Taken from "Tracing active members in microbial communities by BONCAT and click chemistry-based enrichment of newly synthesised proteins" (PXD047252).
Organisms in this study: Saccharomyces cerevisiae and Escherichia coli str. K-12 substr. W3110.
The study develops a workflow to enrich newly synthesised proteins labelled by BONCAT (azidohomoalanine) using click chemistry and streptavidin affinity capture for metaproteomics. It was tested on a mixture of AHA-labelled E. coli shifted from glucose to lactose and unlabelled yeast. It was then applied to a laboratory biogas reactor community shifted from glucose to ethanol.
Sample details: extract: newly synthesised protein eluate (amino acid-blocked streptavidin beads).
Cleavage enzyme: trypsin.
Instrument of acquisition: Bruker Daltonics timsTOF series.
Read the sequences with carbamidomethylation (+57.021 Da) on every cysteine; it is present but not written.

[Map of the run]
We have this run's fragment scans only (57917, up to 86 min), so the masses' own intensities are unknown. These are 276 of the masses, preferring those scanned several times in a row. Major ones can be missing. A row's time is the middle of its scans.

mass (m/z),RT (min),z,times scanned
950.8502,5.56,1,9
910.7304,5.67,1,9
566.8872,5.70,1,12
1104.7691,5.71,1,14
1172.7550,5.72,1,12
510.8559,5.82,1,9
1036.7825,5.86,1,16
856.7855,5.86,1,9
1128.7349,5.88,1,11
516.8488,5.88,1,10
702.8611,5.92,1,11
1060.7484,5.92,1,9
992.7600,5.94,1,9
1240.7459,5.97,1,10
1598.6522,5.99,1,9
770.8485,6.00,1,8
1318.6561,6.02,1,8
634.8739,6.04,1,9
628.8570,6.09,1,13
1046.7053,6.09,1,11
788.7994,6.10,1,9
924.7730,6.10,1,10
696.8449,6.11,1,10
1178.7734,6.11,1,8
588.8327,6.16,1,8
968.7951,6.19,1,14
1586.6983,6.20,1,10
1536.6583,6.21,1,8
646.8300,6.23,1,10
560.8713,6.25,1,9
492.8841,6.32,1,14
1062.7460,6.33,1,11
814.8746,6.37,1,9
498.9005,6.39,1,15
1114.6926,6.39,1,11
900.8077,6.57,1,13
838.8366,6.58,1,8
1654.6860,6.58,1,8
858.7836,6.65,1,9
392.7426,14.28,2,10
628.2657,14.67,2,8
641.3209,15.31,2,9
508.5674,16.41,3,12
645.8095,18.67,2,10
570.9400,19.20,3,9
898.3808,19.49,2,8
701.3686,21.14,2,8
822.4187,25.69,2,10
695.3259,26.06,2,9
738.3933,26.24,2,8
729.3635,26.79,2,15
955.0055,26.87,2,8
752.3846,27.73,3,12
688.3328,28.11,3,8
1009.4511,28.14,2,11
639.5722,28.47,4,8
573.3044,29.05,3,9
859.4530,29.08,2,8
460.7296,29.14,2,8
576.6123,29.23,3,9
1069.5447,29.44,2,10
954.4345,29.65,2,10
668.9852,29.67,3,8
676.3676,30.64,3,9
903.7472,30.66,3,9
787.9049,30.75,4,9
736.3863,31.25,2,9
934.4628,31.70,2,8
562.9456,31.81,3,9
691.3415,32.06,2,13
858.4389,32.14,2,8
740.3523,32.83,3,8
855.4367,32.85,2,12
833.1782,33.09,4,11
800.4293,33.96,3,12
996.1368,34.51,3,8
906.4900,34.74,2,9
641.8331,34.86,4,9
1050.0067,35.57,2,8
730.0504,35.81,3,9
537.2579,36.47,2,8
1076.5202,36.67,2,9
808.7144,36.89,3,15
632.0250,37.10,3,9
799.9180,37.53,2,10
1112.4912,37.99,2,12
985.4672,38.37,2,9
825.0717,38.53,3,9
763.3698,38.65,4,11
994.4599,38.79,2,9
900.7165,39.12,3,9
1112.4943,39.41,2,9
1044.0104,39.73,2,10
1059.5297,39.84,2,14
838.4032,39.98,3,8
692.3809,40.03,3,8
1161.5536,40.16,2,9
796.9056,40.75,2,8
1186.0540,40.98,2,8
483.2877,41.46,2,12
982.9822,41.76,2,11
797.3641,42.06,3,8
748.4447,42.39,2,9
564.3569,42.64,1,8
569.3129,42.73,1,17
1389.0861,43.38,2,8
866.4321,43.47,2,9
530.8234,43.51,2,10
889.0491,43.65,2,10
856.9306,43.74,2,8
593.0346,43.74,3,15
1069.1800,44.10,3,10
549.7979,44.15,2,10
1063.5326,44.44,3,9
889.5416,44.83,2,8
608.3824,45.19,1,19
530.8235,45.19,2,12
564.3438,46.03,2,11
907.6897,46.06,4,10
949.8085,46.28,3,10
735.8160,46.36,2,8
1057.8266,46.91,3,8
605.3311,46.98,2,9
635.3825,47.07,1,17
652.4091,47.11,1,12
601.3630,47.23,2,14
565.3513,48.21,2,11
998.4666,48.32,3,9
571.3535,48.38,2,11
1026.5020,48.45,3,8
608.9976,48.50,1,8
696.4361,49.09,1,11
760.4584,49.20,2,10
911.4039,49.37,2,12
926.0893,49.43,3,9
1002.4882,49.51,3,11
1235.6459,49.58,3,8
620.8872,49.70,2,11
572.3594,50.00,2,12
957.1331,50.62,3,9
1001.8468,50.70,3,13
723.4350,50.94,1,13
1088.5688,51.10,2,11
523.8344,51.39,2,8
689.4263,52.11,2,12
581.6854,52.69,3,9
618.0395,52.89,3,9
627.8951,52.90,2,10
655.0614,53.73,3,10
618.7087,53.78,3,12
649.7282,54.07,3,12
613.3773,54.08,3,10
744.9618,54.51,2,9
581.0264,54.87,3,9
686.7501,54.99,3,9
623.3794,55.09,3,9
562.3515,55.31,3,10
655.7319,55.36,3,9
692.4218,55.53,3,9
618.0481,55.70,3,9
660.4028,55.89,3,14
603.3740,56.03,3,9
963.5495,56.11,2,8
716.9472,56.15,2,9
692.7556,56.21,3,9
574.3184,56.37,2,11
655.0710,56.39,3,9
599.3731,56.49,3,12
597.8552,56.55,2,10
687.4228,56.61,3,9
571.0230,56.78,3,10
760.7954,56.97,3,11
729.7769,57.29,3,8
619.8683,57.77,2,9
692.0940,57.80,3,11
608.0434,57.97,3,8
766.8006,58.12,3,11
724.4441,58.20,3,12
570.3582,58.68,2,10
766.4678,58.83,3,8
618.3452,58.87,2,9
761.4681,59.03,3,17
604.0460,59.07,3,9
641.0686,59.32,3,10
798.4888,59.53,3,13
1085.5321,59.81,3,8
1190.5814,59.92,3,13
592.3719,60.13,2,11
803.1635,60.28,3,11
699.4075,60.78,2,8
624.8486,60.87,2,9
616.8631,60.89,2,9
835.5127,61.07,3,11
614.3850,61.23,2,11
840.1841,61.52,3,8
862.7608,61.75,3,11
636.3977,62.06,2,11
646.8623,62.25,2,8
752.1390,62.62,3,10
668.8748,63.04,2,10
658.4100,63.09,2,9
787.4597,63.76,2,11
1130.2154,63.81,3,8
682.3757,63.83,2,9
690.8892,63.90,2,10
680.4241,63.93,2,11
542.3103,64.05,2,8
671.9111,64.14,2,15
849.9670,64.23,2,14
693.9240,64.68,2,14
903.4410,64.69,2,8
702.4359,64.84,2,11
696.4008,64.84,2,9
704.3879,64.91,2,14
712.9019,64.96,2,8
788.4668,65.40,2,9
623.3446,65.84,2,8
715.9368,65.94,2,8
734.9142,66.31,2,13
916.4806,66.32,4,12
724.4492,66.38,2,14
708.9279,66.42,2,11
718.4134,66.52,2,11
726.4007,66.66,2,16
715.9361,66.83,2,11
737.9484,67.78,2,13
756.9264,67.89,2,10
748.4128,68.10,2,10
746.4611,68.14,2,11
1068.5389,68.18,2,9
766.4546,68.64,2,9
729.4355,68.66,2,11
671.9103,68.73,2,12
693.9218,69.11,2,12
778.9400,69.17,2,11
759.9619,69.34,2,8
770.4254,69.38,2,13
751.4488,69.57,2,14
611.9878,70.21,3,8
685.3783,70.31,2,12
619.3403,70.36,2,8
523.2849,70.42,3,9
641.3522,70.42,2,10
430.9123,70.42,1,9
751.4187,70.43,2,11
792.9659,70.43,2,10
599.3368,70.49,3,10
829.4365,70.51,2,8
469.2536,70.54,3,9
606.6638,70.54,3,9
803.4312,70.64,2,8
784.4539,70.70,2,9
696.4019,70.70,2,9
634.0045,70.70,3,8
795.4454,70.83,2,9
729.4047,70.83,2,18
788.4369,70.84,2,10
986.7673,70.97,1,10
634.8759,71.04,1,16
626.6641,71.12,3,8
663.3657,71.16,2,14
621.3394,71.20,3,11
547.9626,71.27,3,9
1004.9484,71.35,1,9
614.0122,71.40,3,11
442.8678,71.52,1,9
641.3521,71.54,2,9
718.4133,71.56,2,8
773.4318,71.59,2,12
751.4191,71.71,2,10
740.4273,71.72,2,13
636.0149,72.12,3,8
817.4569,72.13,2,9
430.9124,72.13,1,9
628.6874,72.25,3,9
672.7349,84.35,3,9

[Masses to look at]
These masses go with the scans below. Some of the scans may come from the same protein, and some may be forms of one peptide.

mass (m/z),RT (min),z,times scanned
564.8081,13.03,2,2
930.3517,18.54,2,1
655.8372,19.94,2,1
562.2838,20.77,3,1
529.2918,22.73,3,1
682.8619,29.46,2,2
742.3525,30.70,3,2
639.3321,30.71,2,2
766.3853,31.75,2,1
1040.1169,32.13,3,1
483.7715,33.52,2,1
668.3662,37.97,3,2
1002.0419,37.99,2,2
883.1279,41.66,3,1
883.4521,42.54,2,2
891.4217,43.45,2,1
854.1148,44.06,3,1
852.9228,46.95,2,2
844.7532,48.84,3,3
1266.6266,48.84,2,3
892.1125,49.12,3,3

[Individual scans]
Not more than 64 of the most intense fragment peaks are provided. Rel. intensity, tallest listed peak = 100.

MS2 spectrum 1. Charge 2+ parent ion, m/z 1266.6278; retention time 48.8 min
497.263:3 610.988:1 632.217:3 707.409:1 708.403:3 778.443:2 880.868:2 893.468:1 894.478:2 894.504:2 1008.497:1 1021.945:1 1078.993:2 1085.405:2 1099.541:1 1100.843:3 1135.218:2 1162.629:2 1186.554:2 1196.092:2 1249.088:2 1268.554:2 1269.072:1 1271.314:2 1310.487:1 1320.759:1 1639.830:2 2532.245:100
ID: AAPVTGPLADDPIQETITFDDFAK (highly likely)
Source protein: Methionine--tRNA ligase (metG, P00959)
Ions assigned:
1186.554 → y10
497.263 → b6
707.409 → b8 +PL
778.443 → b9 +A
893.468 → b10 +D
1008.497 → b11 +D
2532.245 → parent

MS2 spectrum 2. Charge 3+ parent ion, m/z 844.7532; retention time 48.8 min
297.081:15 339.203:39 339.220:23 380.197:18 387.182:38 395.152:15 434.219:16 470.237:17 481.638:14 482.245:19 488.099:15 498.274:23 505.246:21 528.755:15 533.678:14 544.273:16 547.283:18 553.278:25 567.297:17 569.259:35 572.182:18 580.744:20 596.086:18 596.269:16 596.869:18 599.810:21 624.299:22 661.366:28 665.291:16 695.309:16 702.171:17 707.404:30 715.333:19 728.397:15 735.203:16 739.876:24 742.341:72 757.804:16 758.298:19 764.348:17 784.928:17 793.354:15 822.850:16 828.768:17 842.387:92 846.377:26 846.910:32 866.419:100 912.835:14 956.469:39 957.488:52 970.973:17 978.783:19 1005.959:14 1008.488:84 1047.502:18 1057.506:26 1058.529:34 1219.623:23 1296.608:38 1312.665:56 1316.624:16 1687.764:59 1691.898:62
ID: AAPVTGPLADDPIQETITFDDFAK (highly likely)
Source protein: Methionine--tRNA ligase (metG, P00959)
Ions assigned:
742.341 → y6
956.469 → y8 +IT
1057.506 → y9 +T
339.203 → b4
707.404 → b8
1008.488 → b11 +ADD
1296.608 → y11-H2O

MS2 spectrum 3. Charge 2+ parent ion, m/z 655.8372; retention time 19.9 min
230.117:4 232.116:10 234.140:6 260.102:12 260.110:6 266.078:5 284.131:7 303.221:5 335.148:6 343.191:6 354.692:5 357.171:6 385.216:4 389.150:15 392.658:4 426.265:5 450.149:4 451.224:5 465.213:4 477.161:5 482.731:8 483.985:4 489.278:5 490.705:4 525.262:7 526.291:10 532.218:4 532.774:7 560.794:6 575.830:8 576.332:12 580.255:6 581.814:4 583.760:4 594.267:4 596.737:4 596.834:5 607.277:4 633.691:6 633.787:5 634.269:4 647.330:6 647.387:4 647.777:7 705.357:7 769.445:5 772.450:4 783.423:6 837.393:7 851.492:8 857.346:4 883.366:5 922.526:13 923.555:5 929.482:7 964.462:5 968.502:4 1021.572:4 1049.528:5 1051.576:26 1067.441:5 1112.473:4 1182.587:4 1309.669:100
ID: CVEAFKTQISK (almost certain)
Source protein: Ribosome-recycling factor (frr, P0A807)
Ions assigned:
576.332 → y5
851.492 → y7 +FK
922.526 → y8 +A
1051.576 → y9 +E
526.291 → y9++
575.830 → y10++ +V
260.110 → b2 +CV
389.150 → b3 +E
964.462 → b8
482.731 → b8++
232.116 → a2
647.330 → parent-NH3++

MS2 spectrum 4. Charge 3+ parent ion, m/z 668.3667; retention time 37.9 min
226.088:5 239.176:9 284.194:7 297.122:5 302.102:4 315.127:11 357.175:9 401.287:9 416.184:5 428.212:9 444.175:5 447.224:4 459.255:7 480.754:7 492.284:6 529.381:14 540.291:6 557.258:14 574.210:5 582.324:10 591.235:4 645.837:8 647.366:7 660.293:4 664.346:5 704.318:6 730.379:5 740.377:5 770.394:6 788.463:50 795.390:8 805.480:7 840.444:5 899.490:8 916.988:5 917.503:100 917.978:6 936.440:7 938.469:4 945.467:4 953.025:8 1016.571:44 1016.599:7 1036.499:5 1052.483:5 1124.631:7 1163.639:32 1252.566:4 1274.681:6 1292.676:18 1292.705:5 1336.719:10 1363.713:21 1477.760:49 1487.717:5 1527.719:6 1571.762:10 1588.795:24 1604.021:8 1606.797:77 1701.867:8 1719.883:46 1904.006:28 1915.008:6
ID: VALIENAEFVEGSDKLLR (almost certain)
Source protein: Methionine--tRNA ligase (metG, P00959)
Ions assigned:
401.287 → y3 +LLR
529.381 → y4 +K
788.463 → y7 +GSD
917.503 → y8 +E
459.255 → y8++
1016.571 → y9 +V
1163.639 → y10 +F
582.324 → y10++
1292.676 → y11 +E
1363.713 → y12 +A
1477.760 → y13 +N
1606.797 → y14 +E
1719.883 → y15 +I
916.988 → y16++ +L
1904.006 → y17 +A
284.194 → b3 +VAL
840.444 → b8
899.490 → y8-H2O
1274.681 → y11-H2O
730.379 → y13-H2O++
1588.795 → y14-H2O
795.390 → y14-NH3++
1701.867 → y15-H2O
315.127 → int(ENA)
357.175 → int(IEN)
428.212 → int(IENA)
444.175 → int(ENAE)
447.224 → int(AEFV)

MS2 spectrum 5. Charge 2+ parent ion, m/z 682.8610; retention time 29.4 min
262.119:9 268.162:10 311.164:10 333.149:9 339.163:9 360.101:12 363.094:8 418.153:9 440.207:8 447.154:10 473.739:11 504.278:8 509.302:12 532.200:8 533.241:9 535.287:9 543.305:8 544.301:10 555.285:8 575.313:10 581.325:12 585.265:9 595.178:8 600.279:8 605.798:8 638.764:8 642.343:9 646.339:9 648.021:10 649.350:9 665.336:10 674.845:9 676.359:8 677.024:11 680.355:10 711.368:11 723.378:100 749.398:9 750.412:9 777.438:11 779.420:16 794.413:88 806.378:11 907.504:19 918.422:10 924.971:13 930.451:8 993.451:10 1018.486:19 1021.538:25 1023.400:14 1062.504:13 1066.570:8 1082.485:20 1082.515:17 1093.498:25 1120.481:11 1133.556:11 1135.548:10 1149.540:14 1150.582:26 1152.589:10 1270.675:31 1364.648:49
ID: TLENLASQGYIR (highly likely)
Source protein: UvrABC system protein A (uvrA, Q8X5U9)
Ions assigned:
723.378 → y6
794.413 → y7 +A
907.504 → y8 +L
1021.538 → y9 +N
1150.582 → y10 +E
642.343 → b6
1133.556 → y10-NH3
711.368 → b7-H2O

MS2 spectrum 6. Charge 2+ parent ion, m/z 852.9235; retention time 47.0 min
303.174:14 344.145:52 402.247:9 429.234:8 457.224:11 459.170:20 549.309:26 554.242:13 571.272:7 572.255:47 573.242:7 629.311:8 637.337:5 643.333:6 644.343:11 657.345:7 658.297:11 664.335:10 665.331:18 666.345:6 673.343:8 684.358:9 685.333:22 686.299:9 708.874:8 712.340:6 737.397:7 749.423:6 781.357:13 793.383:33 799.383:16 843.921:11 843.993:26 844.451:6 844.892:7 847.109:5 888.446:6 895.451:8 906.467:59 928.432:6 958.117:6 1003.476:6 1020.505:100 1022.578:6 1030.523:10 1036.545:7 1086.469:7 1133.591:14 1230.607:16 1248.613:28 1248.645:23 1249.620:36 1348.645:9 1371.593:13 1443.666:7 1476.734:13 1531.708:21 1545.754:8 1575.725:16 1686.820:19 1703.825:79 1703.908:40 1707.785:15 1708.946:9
ID: IDDIDLNLEDFVQR (almost certain)
Source protein: Methionine--tRNA ligase (metG, P00959)
Ions assigned:
303.174 → y2 +QR
402.247 → y3 +V
549.309 → y4 +F
664.335 → y5 +D
793.383 → y6 +E
906.467 → y7 +L
1020.505 → y8 +N
1133.591 → y9 +L
1248.613 → y10 +D
1476.734 → y12 +DI
344.145 → b3 +IDD
457.224 → b4 +I
572.255 → b5 +D
685.333 → b6 +L
799.383 → b7 +N
888.446 → y7-H2O
1003.476 → y8-NH3
1230.607 → y10-H2O
554.242 → b5-H2O
781.357 → b7-H2O
895.451 → b8-NH3
429.234 → a4
657.345 → a6
843.921 → parent-H2O++
459.170 → int(DDID)
1249.620 → y10 iso1

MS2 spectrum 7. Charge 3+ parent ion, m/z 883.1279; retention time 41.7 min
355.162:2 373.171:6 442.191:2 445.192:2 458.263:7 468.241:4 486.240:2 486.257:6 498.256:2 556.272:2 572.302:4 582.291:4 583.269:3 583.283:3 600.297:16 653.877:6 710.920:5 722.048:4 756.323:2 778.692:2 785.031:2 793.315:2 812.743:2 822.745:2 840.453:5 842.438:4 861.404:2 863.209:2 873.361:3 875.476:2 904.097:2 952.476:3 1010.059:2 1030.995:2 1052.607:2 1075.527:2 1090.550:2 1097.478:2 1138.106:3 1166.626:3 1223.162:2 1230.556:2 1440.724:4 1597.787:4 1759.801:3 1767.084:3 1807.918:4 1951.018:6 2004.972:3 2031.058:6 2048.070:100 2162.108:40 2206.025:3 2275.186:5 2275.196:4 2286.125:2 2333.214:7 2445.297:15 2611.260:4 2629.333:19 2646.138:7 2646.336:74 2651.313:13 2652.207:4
ID: SDLGLNPNSAGSDIRVPLPPLTEER (highly likely)
Source protein: Ribosome-recycling factor (frr, P0A807)
Ions assigned:
653.877 → y11++
875.476 → y16++
1951.018 → y18 +NS
2048.070 → y19 +P
2162.108 → y20 +N
2275.196 → y21 +L
1138.106 → y21++
2445.297 → y23 +LG
1223.162 → y23++
373.171 → b4
486.257 → b5 +L
600.297 → b6 +N
2031.058 → y19-NH3
355.162 → b4-H2O
468.241 → b5-H2O
582.291 → b6-H2O
583.269 → b6-NH3
458.263 → a5
572.302 → a6

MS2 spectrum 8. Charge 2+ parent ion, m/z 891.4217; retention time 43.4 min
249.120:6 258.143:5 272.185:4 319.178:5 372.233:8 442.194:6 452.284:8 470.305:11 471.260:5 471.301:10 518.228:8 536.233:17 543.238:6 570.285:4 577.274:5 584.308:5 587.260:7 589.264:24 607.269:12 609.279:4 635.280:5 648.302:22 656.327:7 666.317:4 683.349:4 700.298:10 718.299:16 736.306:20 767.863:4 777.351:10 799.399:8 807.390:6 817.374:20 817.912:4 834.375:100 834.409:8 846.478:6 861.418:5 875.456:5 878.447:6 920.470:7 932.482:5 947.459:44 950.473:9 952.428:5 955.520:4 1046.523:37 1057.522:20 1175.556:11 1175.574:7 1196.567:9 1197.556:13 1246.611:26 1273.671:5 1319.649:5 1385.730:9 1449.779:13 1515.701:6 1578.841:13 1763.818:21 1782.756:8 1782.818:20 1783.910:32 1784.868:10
ID: TFTDAAEVIGEAWESR (almost certain)
Source protein: Methionine--tRNA ligase (metG, P00959)
Ions assigned:
577.274 → y4
648.302 → y5 +A
777.351 → y6 +E
834.375 → y7 +G
947.459 → y8 +I
1046.523 → y9 +V
1175.574 → y10 +E
1246.611 → y11 +A
249.120 → b2 +TF
536.233 → b5 +TDA
607.269 → b6 +A
736.306 → b7 +E
1515.701 → y14-H2O
518.228 → b5-H2O
589.264 → b6-H2O
718.299 → b7-H2O
817.374 → b8-H2O

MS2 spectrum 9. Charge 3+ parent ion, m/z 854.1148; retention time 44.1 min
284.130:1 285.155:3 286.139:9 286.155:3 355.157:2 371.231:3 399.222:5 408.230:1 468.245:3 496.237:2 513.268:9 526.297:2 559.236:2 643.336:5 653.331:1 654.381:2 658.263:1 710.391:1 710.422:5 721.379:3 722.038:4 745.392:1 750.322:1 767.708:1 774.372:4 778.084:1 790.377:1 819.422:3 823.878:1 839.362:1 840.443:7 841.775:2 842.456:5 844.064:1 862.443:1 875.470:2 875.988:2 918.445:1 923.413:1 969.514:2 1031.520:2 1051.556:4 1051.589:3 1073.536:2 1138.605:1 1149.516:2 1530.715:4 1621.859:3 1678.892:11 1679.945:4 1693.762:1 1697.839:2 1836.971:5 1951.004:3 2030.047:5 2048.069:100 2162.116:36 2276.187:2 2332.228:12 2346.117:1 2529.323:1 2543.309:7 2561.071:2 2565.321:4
Relative to scan 7, the neutral mass is about 87.04 Da lighter. The peaks in common include scan 7's y16++, y18, y19 and y20. Moved by the same mass: scan 7's b4 to 286.139 (b3 here), b5 to 399.222 (b4 here), b6 to 513.268 (b5 here).
ID: DLGLNPNSAGSDIRVPLPPLTEER (highly likely)
Source protein: Ribosome-recycling factor (frr, P0A807)
Ions assigned:
1051.589 → y9
526.297 → y9++
710.422 → y12++ +IRV
1621.859 → y14 +SD
1678.892 → y15 +G
875.470 → y16++ +A
1836.971 → y17 +S
1951.004 → y18 +N
2048.069 → y19 +P
2162.116 → y20 +N
2332.228 → y22 +GL
286.139 → b3 +DLG
399.222 → b4 +L
513.268 → b5 +N
286.155 → y2-H2O
2030.047 → y19-H2O
496.237 → b5-NH3
371.231 → a4
285.155 → int(GLN)

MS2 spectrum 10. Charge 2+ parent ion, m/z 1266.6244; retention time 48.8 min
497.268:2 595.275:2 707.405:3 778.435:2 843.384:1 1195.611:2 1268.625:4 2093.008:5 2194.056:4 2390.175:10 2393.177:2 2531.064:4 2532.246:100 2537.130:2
The same precursor as scan 1 and at about the same time. Shared peaks include that scan's b6, b8 and b9.
ID: AAPVTGPLADDPIQETITFDDFAK (highly likely)
Source protein: Methionine--tRNA ligase (metG, P00959)
Ions assigned:
595.275 → y5
843.384 → y7 +TF
2093.008 → y19
2194.056 → y20 +T
2390.175 → y22 +PV
1195.611 → y22++
497.268 → b6
707.405 → b8 +PL
778.435 → b9 +A
2532.246 → parent

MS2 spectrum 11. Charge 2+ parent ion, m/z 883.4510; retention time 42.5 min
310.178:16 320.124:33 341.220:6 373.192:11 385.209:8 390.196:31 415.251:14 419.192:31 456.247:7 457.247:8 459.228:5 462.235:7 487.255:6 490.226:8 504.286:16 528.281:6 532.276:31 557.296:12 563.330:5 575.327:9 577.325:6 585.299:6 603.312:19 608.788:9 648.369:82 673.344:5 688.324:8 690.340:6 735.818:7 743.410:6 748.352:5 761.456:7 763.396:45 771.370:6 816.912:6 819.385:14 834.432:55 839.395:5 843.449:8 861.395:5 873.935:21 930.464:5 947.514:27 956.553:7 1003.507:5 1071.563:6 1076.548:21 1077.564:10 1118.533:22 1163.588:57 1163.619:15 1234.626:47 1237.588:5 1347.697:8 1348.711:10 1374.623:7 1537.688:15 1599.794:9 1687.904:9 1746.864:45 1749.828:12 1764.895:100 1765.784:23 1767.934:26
ID: FDGVLASELADPQLYK (almost certain)
Source protein: Methionine--tRNA ligase (metG, P00959)
Ions assigned:
310.178 → y2 +YK
648.369 → y5 +PQL
763.396 → y6 +D
834.432 → y7 +A
947.514 → y8 +L
1076.548 → y9 +E
1163.588 → y10 +S
1234.626 → y11 +A
1347.697 → y12 +L
320.124 → b3 +FDG
419.192 → b4 +V
532.276 → b5 +L
603.312 → b6 +A
690.340 → b7 +S
819.385 → b8 +E
1003.507 → b10 +LA
1118.533 → b11 +D
585.299 → b6-H2O
385.209 → int(DGVL)
1348.711 → y12 iso1

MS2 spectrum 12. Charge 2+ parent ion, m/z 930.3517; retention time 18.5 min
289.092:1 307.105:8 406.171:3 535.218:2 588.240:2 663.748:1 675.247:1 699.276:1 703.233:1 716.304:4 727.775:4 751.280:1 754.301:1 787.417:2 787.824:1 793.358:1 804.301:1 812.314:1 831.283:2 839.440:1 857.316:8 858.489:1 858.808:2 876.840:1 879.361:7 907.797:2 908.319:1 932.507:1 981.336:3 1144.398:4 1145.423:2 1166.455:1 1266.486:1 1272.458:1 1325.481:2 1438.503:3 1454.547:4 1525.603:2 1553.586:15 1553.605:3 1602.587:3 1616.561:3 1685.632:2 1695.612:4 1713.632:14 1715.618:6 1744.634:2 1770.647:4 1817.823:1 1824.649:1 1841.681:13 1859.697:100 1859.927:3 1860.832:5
ID: CKSPDQYGDNCEVCGA (almost certain)
Source protein: Methionine--tRNA ligase (metG, P00959)
Ions assigned:
307.105 → y3 +CGA
406.171 → y4 +V
535.218 → y5 +E
981.336 → y9
1144.398 → y10 +Y
1272.458 → y11 +Q
588.240 → b5
716.304 → b6 +Q
879.361 → b7 +Y
1325.481 → b11
1454.547 → b12 +E
727.775 → b12++
1553.605 → b13 +V
1713.632 → b14 +C
857.316 → b14++
1770.647 → b15 +G
1553.586 → y14-H2O
699.276 → b6-NH3
1695.612 → b14-H2O
876.840 → b15-H2O++
1525.603 → a13
1685.632 → a14
1859.697 → parent

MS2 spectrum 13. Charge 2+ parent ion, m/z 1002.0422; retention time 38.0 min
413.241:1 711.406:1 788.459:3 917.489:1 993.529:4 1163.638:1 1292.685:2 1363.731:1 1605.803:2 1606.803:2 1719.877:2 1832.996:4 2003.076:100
The same neutral mass as scan 4, in a different charge state and at about the same time. Shared peaks include that scan's y7, y8, y10, y11, y12, y14 and y15.
ID: VALIENAEFVEGSDKLLR (highly likely)
Source protein: Methionine--tRNA ligase (metG, P00959)
Ions assigned:
788.459 → y7
917.489 → y8 +E
1163.638 → y10 +FV
1292.685 → y11 +E
1363.731 → y12 +A
1606.803 → y14 +EN
1719.877 → y15 +I
1832.996 → y16 +L
711.406 → b7
993.529 → parent-NH3++
2003.076 → parent

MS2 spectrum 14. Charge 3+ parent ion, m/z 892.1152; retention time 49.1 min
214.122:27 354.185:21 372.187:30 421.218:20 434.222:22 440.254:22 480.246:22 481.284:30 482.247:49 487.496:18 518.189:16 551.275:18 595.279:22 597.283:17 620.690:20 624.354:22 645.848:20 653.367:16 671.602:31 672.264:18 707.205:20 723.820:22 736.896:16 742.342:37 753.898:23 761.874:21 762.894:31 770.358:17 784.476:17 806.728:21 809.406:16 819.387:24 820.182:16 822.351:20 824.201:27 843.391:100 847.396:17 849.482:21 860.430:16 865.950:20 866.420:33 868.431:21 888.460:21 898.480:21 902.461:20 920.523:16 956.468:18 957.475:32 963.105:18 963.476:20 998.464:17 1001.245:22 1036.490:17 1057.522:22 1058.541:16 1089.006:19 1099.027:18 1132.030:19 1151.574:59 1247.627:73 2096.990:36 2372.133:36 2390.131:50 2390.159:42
Compared with scan 2, this peptide measures about 142.09 Da heavier. The peaks in common include that scan's y6, y8 and y9. Shifted by that mass: scan 2's b4 to 481.284 (b6 here), b8 to 849.482 (b10 here).
ID: AAAAPVTGPLADDPIQETITFDDFAK (almost certain)
Source protein: Methionine--tRNA ligase (metG, P00959)
Ions assigned:
480.246 → y4
595.279 → y5 +D
742.342 → y6 +F
843.391 → y7 +T
956.468 → y8 +I
1057.522 → y9 +T
762.894 → y13++
2390.159 → y22
868.431 → y25+++ +AAA
214.122 → b3 +AAA
481.284 → b6 +APV
849.482 → b10
920.523 → b11 +A
1247.627 → b14 +DDP
1089.006 → y20-NH3++
2372.133 → y22-H2O

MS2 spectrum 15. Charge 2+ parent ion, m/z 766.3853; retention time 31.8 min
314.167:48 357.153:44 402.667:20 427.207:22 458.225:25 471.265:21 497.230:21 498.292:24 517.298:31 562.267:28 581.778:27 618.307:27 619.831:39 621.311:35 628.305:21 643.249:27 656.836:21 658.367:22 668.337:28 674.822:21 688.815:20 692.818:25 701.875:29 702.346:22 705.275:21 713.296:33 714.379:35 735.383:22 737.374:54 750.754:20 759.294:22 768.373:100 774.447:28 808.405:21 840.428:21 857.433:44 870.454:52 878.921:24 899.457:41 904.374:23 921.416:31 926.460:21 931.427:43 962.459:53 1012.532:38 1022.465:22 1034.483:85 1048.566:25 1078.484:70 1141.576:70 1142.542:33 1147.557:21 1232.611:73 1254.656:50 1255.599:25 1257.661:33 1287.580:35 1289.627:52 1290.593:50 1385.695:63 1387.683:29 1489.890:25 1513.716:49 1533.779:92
ID: IEAALADKEAELMQ (almost certain)
Source protein: Ribosome-recycling factor (frr, P0A807)
Ions assigned:
1034.483 → y9
1147.557 → y10 +L
1289.627 → y12 +AA
314.167 → b3 +IEA
498.292 → b5 +AL
1012.532 → b10
1141.576 → b11 +E
1254.656 → b12 +L
1385.695 → b13 +M

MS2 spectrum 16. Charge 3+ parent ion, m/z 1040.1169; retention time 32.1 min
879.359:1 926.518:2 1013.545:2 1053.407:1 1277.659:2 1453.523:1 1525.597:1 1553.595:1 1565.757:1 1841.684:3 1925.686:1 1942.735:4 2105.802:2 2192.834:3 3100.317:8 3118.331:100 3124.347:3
Relative to scan 12, this peptide measures about 1258.64 Da heavier. Recurring here: that scan's b7 and b13. Shifted by that mass: scan 12's y3 to 1565.757 (y14 here).
ID: CKSPDQYGDNCEVCGATYSPTELIEPK (about even)
Source protein: Methionine--tRNA ligase (metG, P00959), if the peptide is right
Ions assigned:
926.518 → y8
1013.545 → y9 +S
1277.659 → y11 +TY
1565.757 → y14 +CGA
879.359 → b7
1553.595 → b13
1841.684 → b16 +CGA
1942.735 → b17 +T
2105.802 → b18 +Y
1053.407 → b18++
2192.834 → b19 +S
1925.686 → b17-NH3
1525.597 → a13
3118.331 → parent

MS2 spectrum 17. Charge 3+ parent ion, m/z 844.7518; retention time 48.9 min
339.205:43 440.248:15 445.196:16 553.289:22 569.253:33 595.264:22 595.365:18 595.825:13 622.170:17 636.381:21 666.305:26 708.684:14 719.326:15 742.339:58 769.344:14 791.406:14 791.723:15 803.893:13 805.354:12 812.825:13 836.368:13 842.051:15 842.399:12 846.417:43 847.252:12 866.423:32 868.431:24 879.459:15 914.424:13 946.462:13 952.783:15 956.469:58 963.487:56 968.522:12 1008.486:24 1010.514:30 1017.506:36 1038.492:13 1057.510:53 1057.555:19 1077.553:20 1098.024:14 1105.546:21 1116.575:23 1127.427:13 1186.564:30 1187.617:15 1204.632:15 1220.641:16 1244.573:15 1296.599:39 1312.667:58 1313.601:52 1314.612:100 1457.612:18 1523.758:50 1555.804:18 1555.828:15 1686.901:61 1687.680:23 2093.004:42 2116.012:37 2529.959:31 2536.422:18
The same precursor as scan 2 and at about the same time. Shared peaks include that scan's b4, b11, y6, y8 and y9.
ID: AAPVTGPLADDPIQETITFDDFAK (highly likely)
Source protein: Methionine--tRNA ligase (metG, P00959)
Ions assigned:
595.264 → y5
742.339 → y6 +F
956.469 → y8 +IT
1057.510 → y9 +T
1186.564 → y10 +E
1314.612 → y11 +Q
2093.004 → y19
339.205 → b4
440.248 → b5 +T
1008.486 → b11
1105.546 → b12 +P
1296.599 → y11-H2O
1038.492 → y19-NH3++
1077.553 → a12

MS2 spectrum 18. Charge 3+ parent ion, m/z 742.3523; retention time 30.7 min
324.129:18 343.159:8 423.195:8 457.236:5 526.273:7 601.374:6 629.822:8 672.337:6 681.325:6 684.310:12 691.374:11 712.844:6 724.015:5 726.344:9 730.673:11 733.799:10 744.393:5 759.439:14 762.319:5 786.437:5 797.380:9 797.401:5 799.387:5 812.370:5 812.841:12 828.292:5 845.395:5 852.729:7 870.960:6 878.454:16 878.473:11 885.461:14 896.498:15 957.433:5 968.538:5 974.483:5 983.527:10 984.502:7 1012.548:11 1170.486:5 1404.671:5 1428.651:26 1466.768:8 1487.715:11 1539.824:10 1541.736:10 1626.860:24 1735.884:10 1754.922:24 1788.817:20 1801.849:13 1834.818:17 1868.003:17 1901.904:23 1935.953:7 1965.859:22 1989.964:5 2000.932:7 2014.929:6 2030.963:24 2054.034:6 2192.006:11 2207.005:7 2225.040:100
ID: GHEVNFICADDAHGTPIMLK (almost certain)
Source protein: Methionine--tRNA ligase (metG, P00959)
Ions assigned:
601.374 → y5
759.439 → y7 +GT
896.498 → y8 +H
1428.651 → y13
1541.736 → y14 +I
1901.904 → y17 +VNF
2030.963 → y18 +E
324.129 → b3 +GHE
423.195 → b4 +V
684.310 → b6 +NF
797.401 → b7 +I
957.433 → b8 +C
733.799 → b13++
762.319 → b14++ +G
812.841 → b15++ +T
1834.818 → b17 +PI
1965.859 → b18 +M
2225.040 → parent
343.159 → int(EVN)

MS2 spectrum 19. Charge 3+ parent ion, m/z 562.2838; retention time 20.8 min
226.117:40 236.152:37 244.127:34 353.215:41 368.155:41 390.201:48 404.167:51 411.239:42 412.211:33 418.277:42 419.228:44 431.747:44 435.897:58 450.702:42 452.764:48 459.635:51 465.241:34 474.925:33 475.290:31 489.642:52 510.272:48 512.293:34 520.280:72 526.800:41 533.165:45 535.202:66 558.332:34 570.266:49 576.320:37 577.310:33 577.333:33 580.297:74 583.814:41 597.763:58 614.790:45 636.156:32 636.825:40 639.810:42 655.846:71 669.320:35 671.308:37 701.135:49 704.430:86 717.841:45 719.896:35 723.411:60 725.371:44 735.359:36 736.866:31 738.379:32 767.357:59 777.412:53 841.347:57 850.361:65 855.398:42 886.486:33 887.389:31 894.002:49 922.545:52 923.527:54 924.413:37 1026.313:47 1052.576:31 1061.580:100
ID: MDKCVEAFKTQISK (almost certain)
Source protein: Ribosome-recycling factor (frr, P0A807)
Ions assigned:
475.290 → y4
704.430 → y6 +KT
922.545 → y8 +AF
655.846 → y11++ +CVE
719.896 → y12++ +K
777.412 → y13++ +D
535.202 → b4
558.332 → y5-H2O
452.764 → y8-H2O++
717.841 → b12-NH3++

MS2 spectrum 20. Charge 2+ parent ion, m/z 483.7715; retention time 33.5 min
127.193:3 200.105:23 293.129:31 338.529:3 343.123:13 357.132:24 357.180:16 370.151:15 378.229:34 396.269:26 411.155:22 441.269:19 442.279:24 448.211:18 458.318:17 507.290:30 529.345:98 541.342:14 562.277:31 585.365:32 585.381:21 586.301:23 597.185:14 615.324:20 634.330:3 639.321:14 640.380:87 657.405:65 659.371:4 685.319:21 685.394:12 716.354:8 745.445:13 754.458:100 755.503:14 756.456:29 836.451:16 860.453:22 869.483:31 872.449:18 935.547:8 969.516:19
ID: PDPQALIGR (almost certain)
Source protein: Methionine--tRNA ligase (metG, P00959)
Ions assigned:
529.345 → y5
657.405 → y6 +Q
754.458 → y7 +P
869.483 → y8 +D
640.380 → y6-NH3

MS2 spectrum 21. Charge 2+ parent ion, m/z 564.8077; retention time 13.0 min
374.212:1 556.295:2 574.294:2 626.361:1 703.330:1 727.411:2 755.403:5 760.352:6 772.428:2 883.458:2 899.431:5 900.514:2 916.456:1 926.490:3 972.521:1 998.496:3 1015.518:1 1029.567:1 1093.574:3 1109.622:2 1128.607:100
ID: IVRGEAEQAR (almost certain)
Source protein: Ribosome-recycling factor (frr, P0A807)
Ions assigned:
374.212 → y3 +QAR
574.294 → y5 +AE
703.330 → y6 +E
760.352 → y7 +G
916.456 → y8 +R
1015.518 → y9 +V
626.361 → b6
755.403 → b7 +E
883.458 → b8 +Q
899.431 → y8-NH3
998.496 → y9-NH3
556.295 → parent-NH3++
1128.607 → parent

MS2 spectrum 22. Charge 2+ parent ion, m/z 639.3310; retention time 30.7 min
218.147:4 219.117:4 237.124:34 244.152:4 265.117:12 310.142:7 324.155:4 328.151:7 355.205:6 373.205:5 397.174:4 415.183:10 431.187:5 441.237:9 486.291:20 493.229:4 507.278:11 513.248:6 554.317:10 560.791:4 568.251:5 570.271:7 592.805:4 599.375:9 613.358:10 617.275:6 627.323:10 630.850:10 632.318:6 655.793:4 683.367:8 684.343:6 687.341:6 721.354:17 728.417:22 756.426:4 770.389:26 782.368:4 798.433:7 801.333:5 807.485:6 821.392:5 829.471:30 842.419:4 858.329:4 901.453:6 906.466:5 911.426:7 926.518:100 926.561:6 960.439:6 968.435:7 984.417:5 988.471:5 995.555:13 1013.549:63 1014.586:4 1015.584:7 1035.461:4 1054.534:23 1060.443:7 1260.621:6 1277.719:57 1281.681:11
ID: TYSPTELIEPK (almost certain)
Source protein: Methionine--tRNA ligase (metG, P00959)
Ions assigned:
373.205 → y3 +EPK
486.291 → y4 +I
599.375 → y5 +L
728.417 → y6 +E
829.471 → y7 +T
926.518 → y8 +P
1013.549 → y9 +S
507.278 → y9++
265.117 → b2 +TY
431.187 → b4-H2O
237.124 → a2
324.155 → a3
310.142 → int(PTE-H2O)
328.151 → int(PTE)
415.183 → int(SPTE)
554.317 → int(PTELI)

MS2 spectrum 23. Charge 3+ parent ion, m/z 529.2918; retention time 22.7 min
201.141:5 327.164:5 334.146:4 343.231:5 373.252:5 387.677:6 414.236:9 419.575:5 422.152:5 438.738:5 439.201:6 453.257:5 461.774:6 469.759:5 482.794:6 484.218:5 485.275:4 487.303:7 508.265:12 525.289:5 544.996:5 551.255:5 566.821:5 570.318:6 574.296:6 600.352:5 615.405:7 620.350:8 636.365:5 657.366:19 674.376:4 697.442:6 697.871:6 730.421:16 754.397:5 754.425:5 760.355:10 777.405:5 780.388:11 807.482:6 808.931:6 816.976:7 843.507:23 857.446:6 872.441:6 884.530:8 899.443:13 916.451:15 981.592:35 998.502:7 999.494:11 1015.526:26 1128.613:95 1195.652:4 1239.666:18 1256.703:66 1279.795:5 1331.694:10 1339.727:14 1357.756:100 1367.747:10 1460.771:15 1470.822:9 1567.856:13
Relative to scan 21, the neutral mass is about 457.25 Da heavier. Shared peaks include that scan's y5, y7, y8 and y9.
ID: DLTKIVRGEAEQAR (almost certain)
Source protein: Ribosome-recycling factor (frr, P0A807)
Ions assigned:
574.296 → y5
760.355 → y7 +GE
916.451 → y8 +R
1015.526 → y9 +V
508.265 → y9++
1128.613 → y10 +I
1256.703 → y11 +K
419.575 → y11+++
1357.756 → y12 +T
453.257 → y12+++
1470.822 → y13 +L
899.443 → y8-NH3
998.502 → y9-NH3
1239.666 → y11-NH3
620.350 → y11-NH3++
1339.727 → y12-H2O
1195.652 → b11-NH3
697.871 → b13-NH3++
343.231 → int(LTK)

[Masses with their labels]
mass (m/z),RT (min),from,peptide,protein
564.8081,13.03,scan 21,IVRGEAEQAR,frr
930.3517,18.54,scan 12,CKSPDQYGDNCEVCGA,metG
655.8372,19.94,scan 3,CVEAFKTQISK,frr
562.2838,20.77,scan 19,MDKCVEAFKTQISK,frr
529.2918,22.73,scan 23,DLTKIVRGEAEQAR,frr
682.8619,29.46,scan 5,TLENLASQGYIR,uvrA
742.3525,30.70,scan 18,GHEVNFICADDAHGTPIMLK,metG
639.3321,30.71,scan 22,TYSPTELIEPK,metG
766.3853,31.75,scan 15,IEAALADKEAELMQ,frr
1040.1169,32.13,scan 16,CKSPDQYGDNCEVCGATYSPTELIEPK (uncertain),"metG, if the peptide is right"
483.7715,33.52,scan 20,PDPQALIGR,metG
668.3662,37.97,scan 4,VALIENAEFVEGSDKLLR,metG
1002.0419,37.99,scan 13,VALIENAEFVEGSDKLLR,metG
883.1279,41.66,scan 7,SDLGLNPNSAGSDIRVPLPPLTEER,frr
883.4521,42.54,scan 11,FDGVLASELADPQLYK,metG
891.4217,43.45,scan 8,TFTDAAEVIGEAWESR,metG
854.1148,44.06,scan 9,DLGLNPNSAGSDIRVPLPPLTEER,frr
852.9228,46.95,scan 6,IDDIDLNLEDFVQR,metG
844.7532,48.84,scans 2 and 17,AAPVTGPLADDPIQETITFDDFAK,metG
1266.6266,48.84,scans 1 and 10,AAPVTGPLADDPIQETITFDDFAK,metG
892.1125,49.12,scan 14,AAAAPVTGPLADDPIQETITFDDFAK,metG

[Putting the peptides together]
- Scans 1, 2, 4, 6, 8, 10, 11, 12, 13, 14, 17, 18, 20 and 22: 10 peptides of Methionine--tRNA ligase (metG, P00959). These scans cover residues 43-62, 149-175, 368-381, 405-436, 553-578, 583-600 and 621-629 of its 677 residues. Scan 16 may belong here too.
- Scans 3, 7, 9, 15, 19, 21 and 23: 7 peptides of Ribosome-recycling factor (frr, P0A807). These scans cover residues 13-26, 85-109, 112-125 and 171-184 of its 185 residues.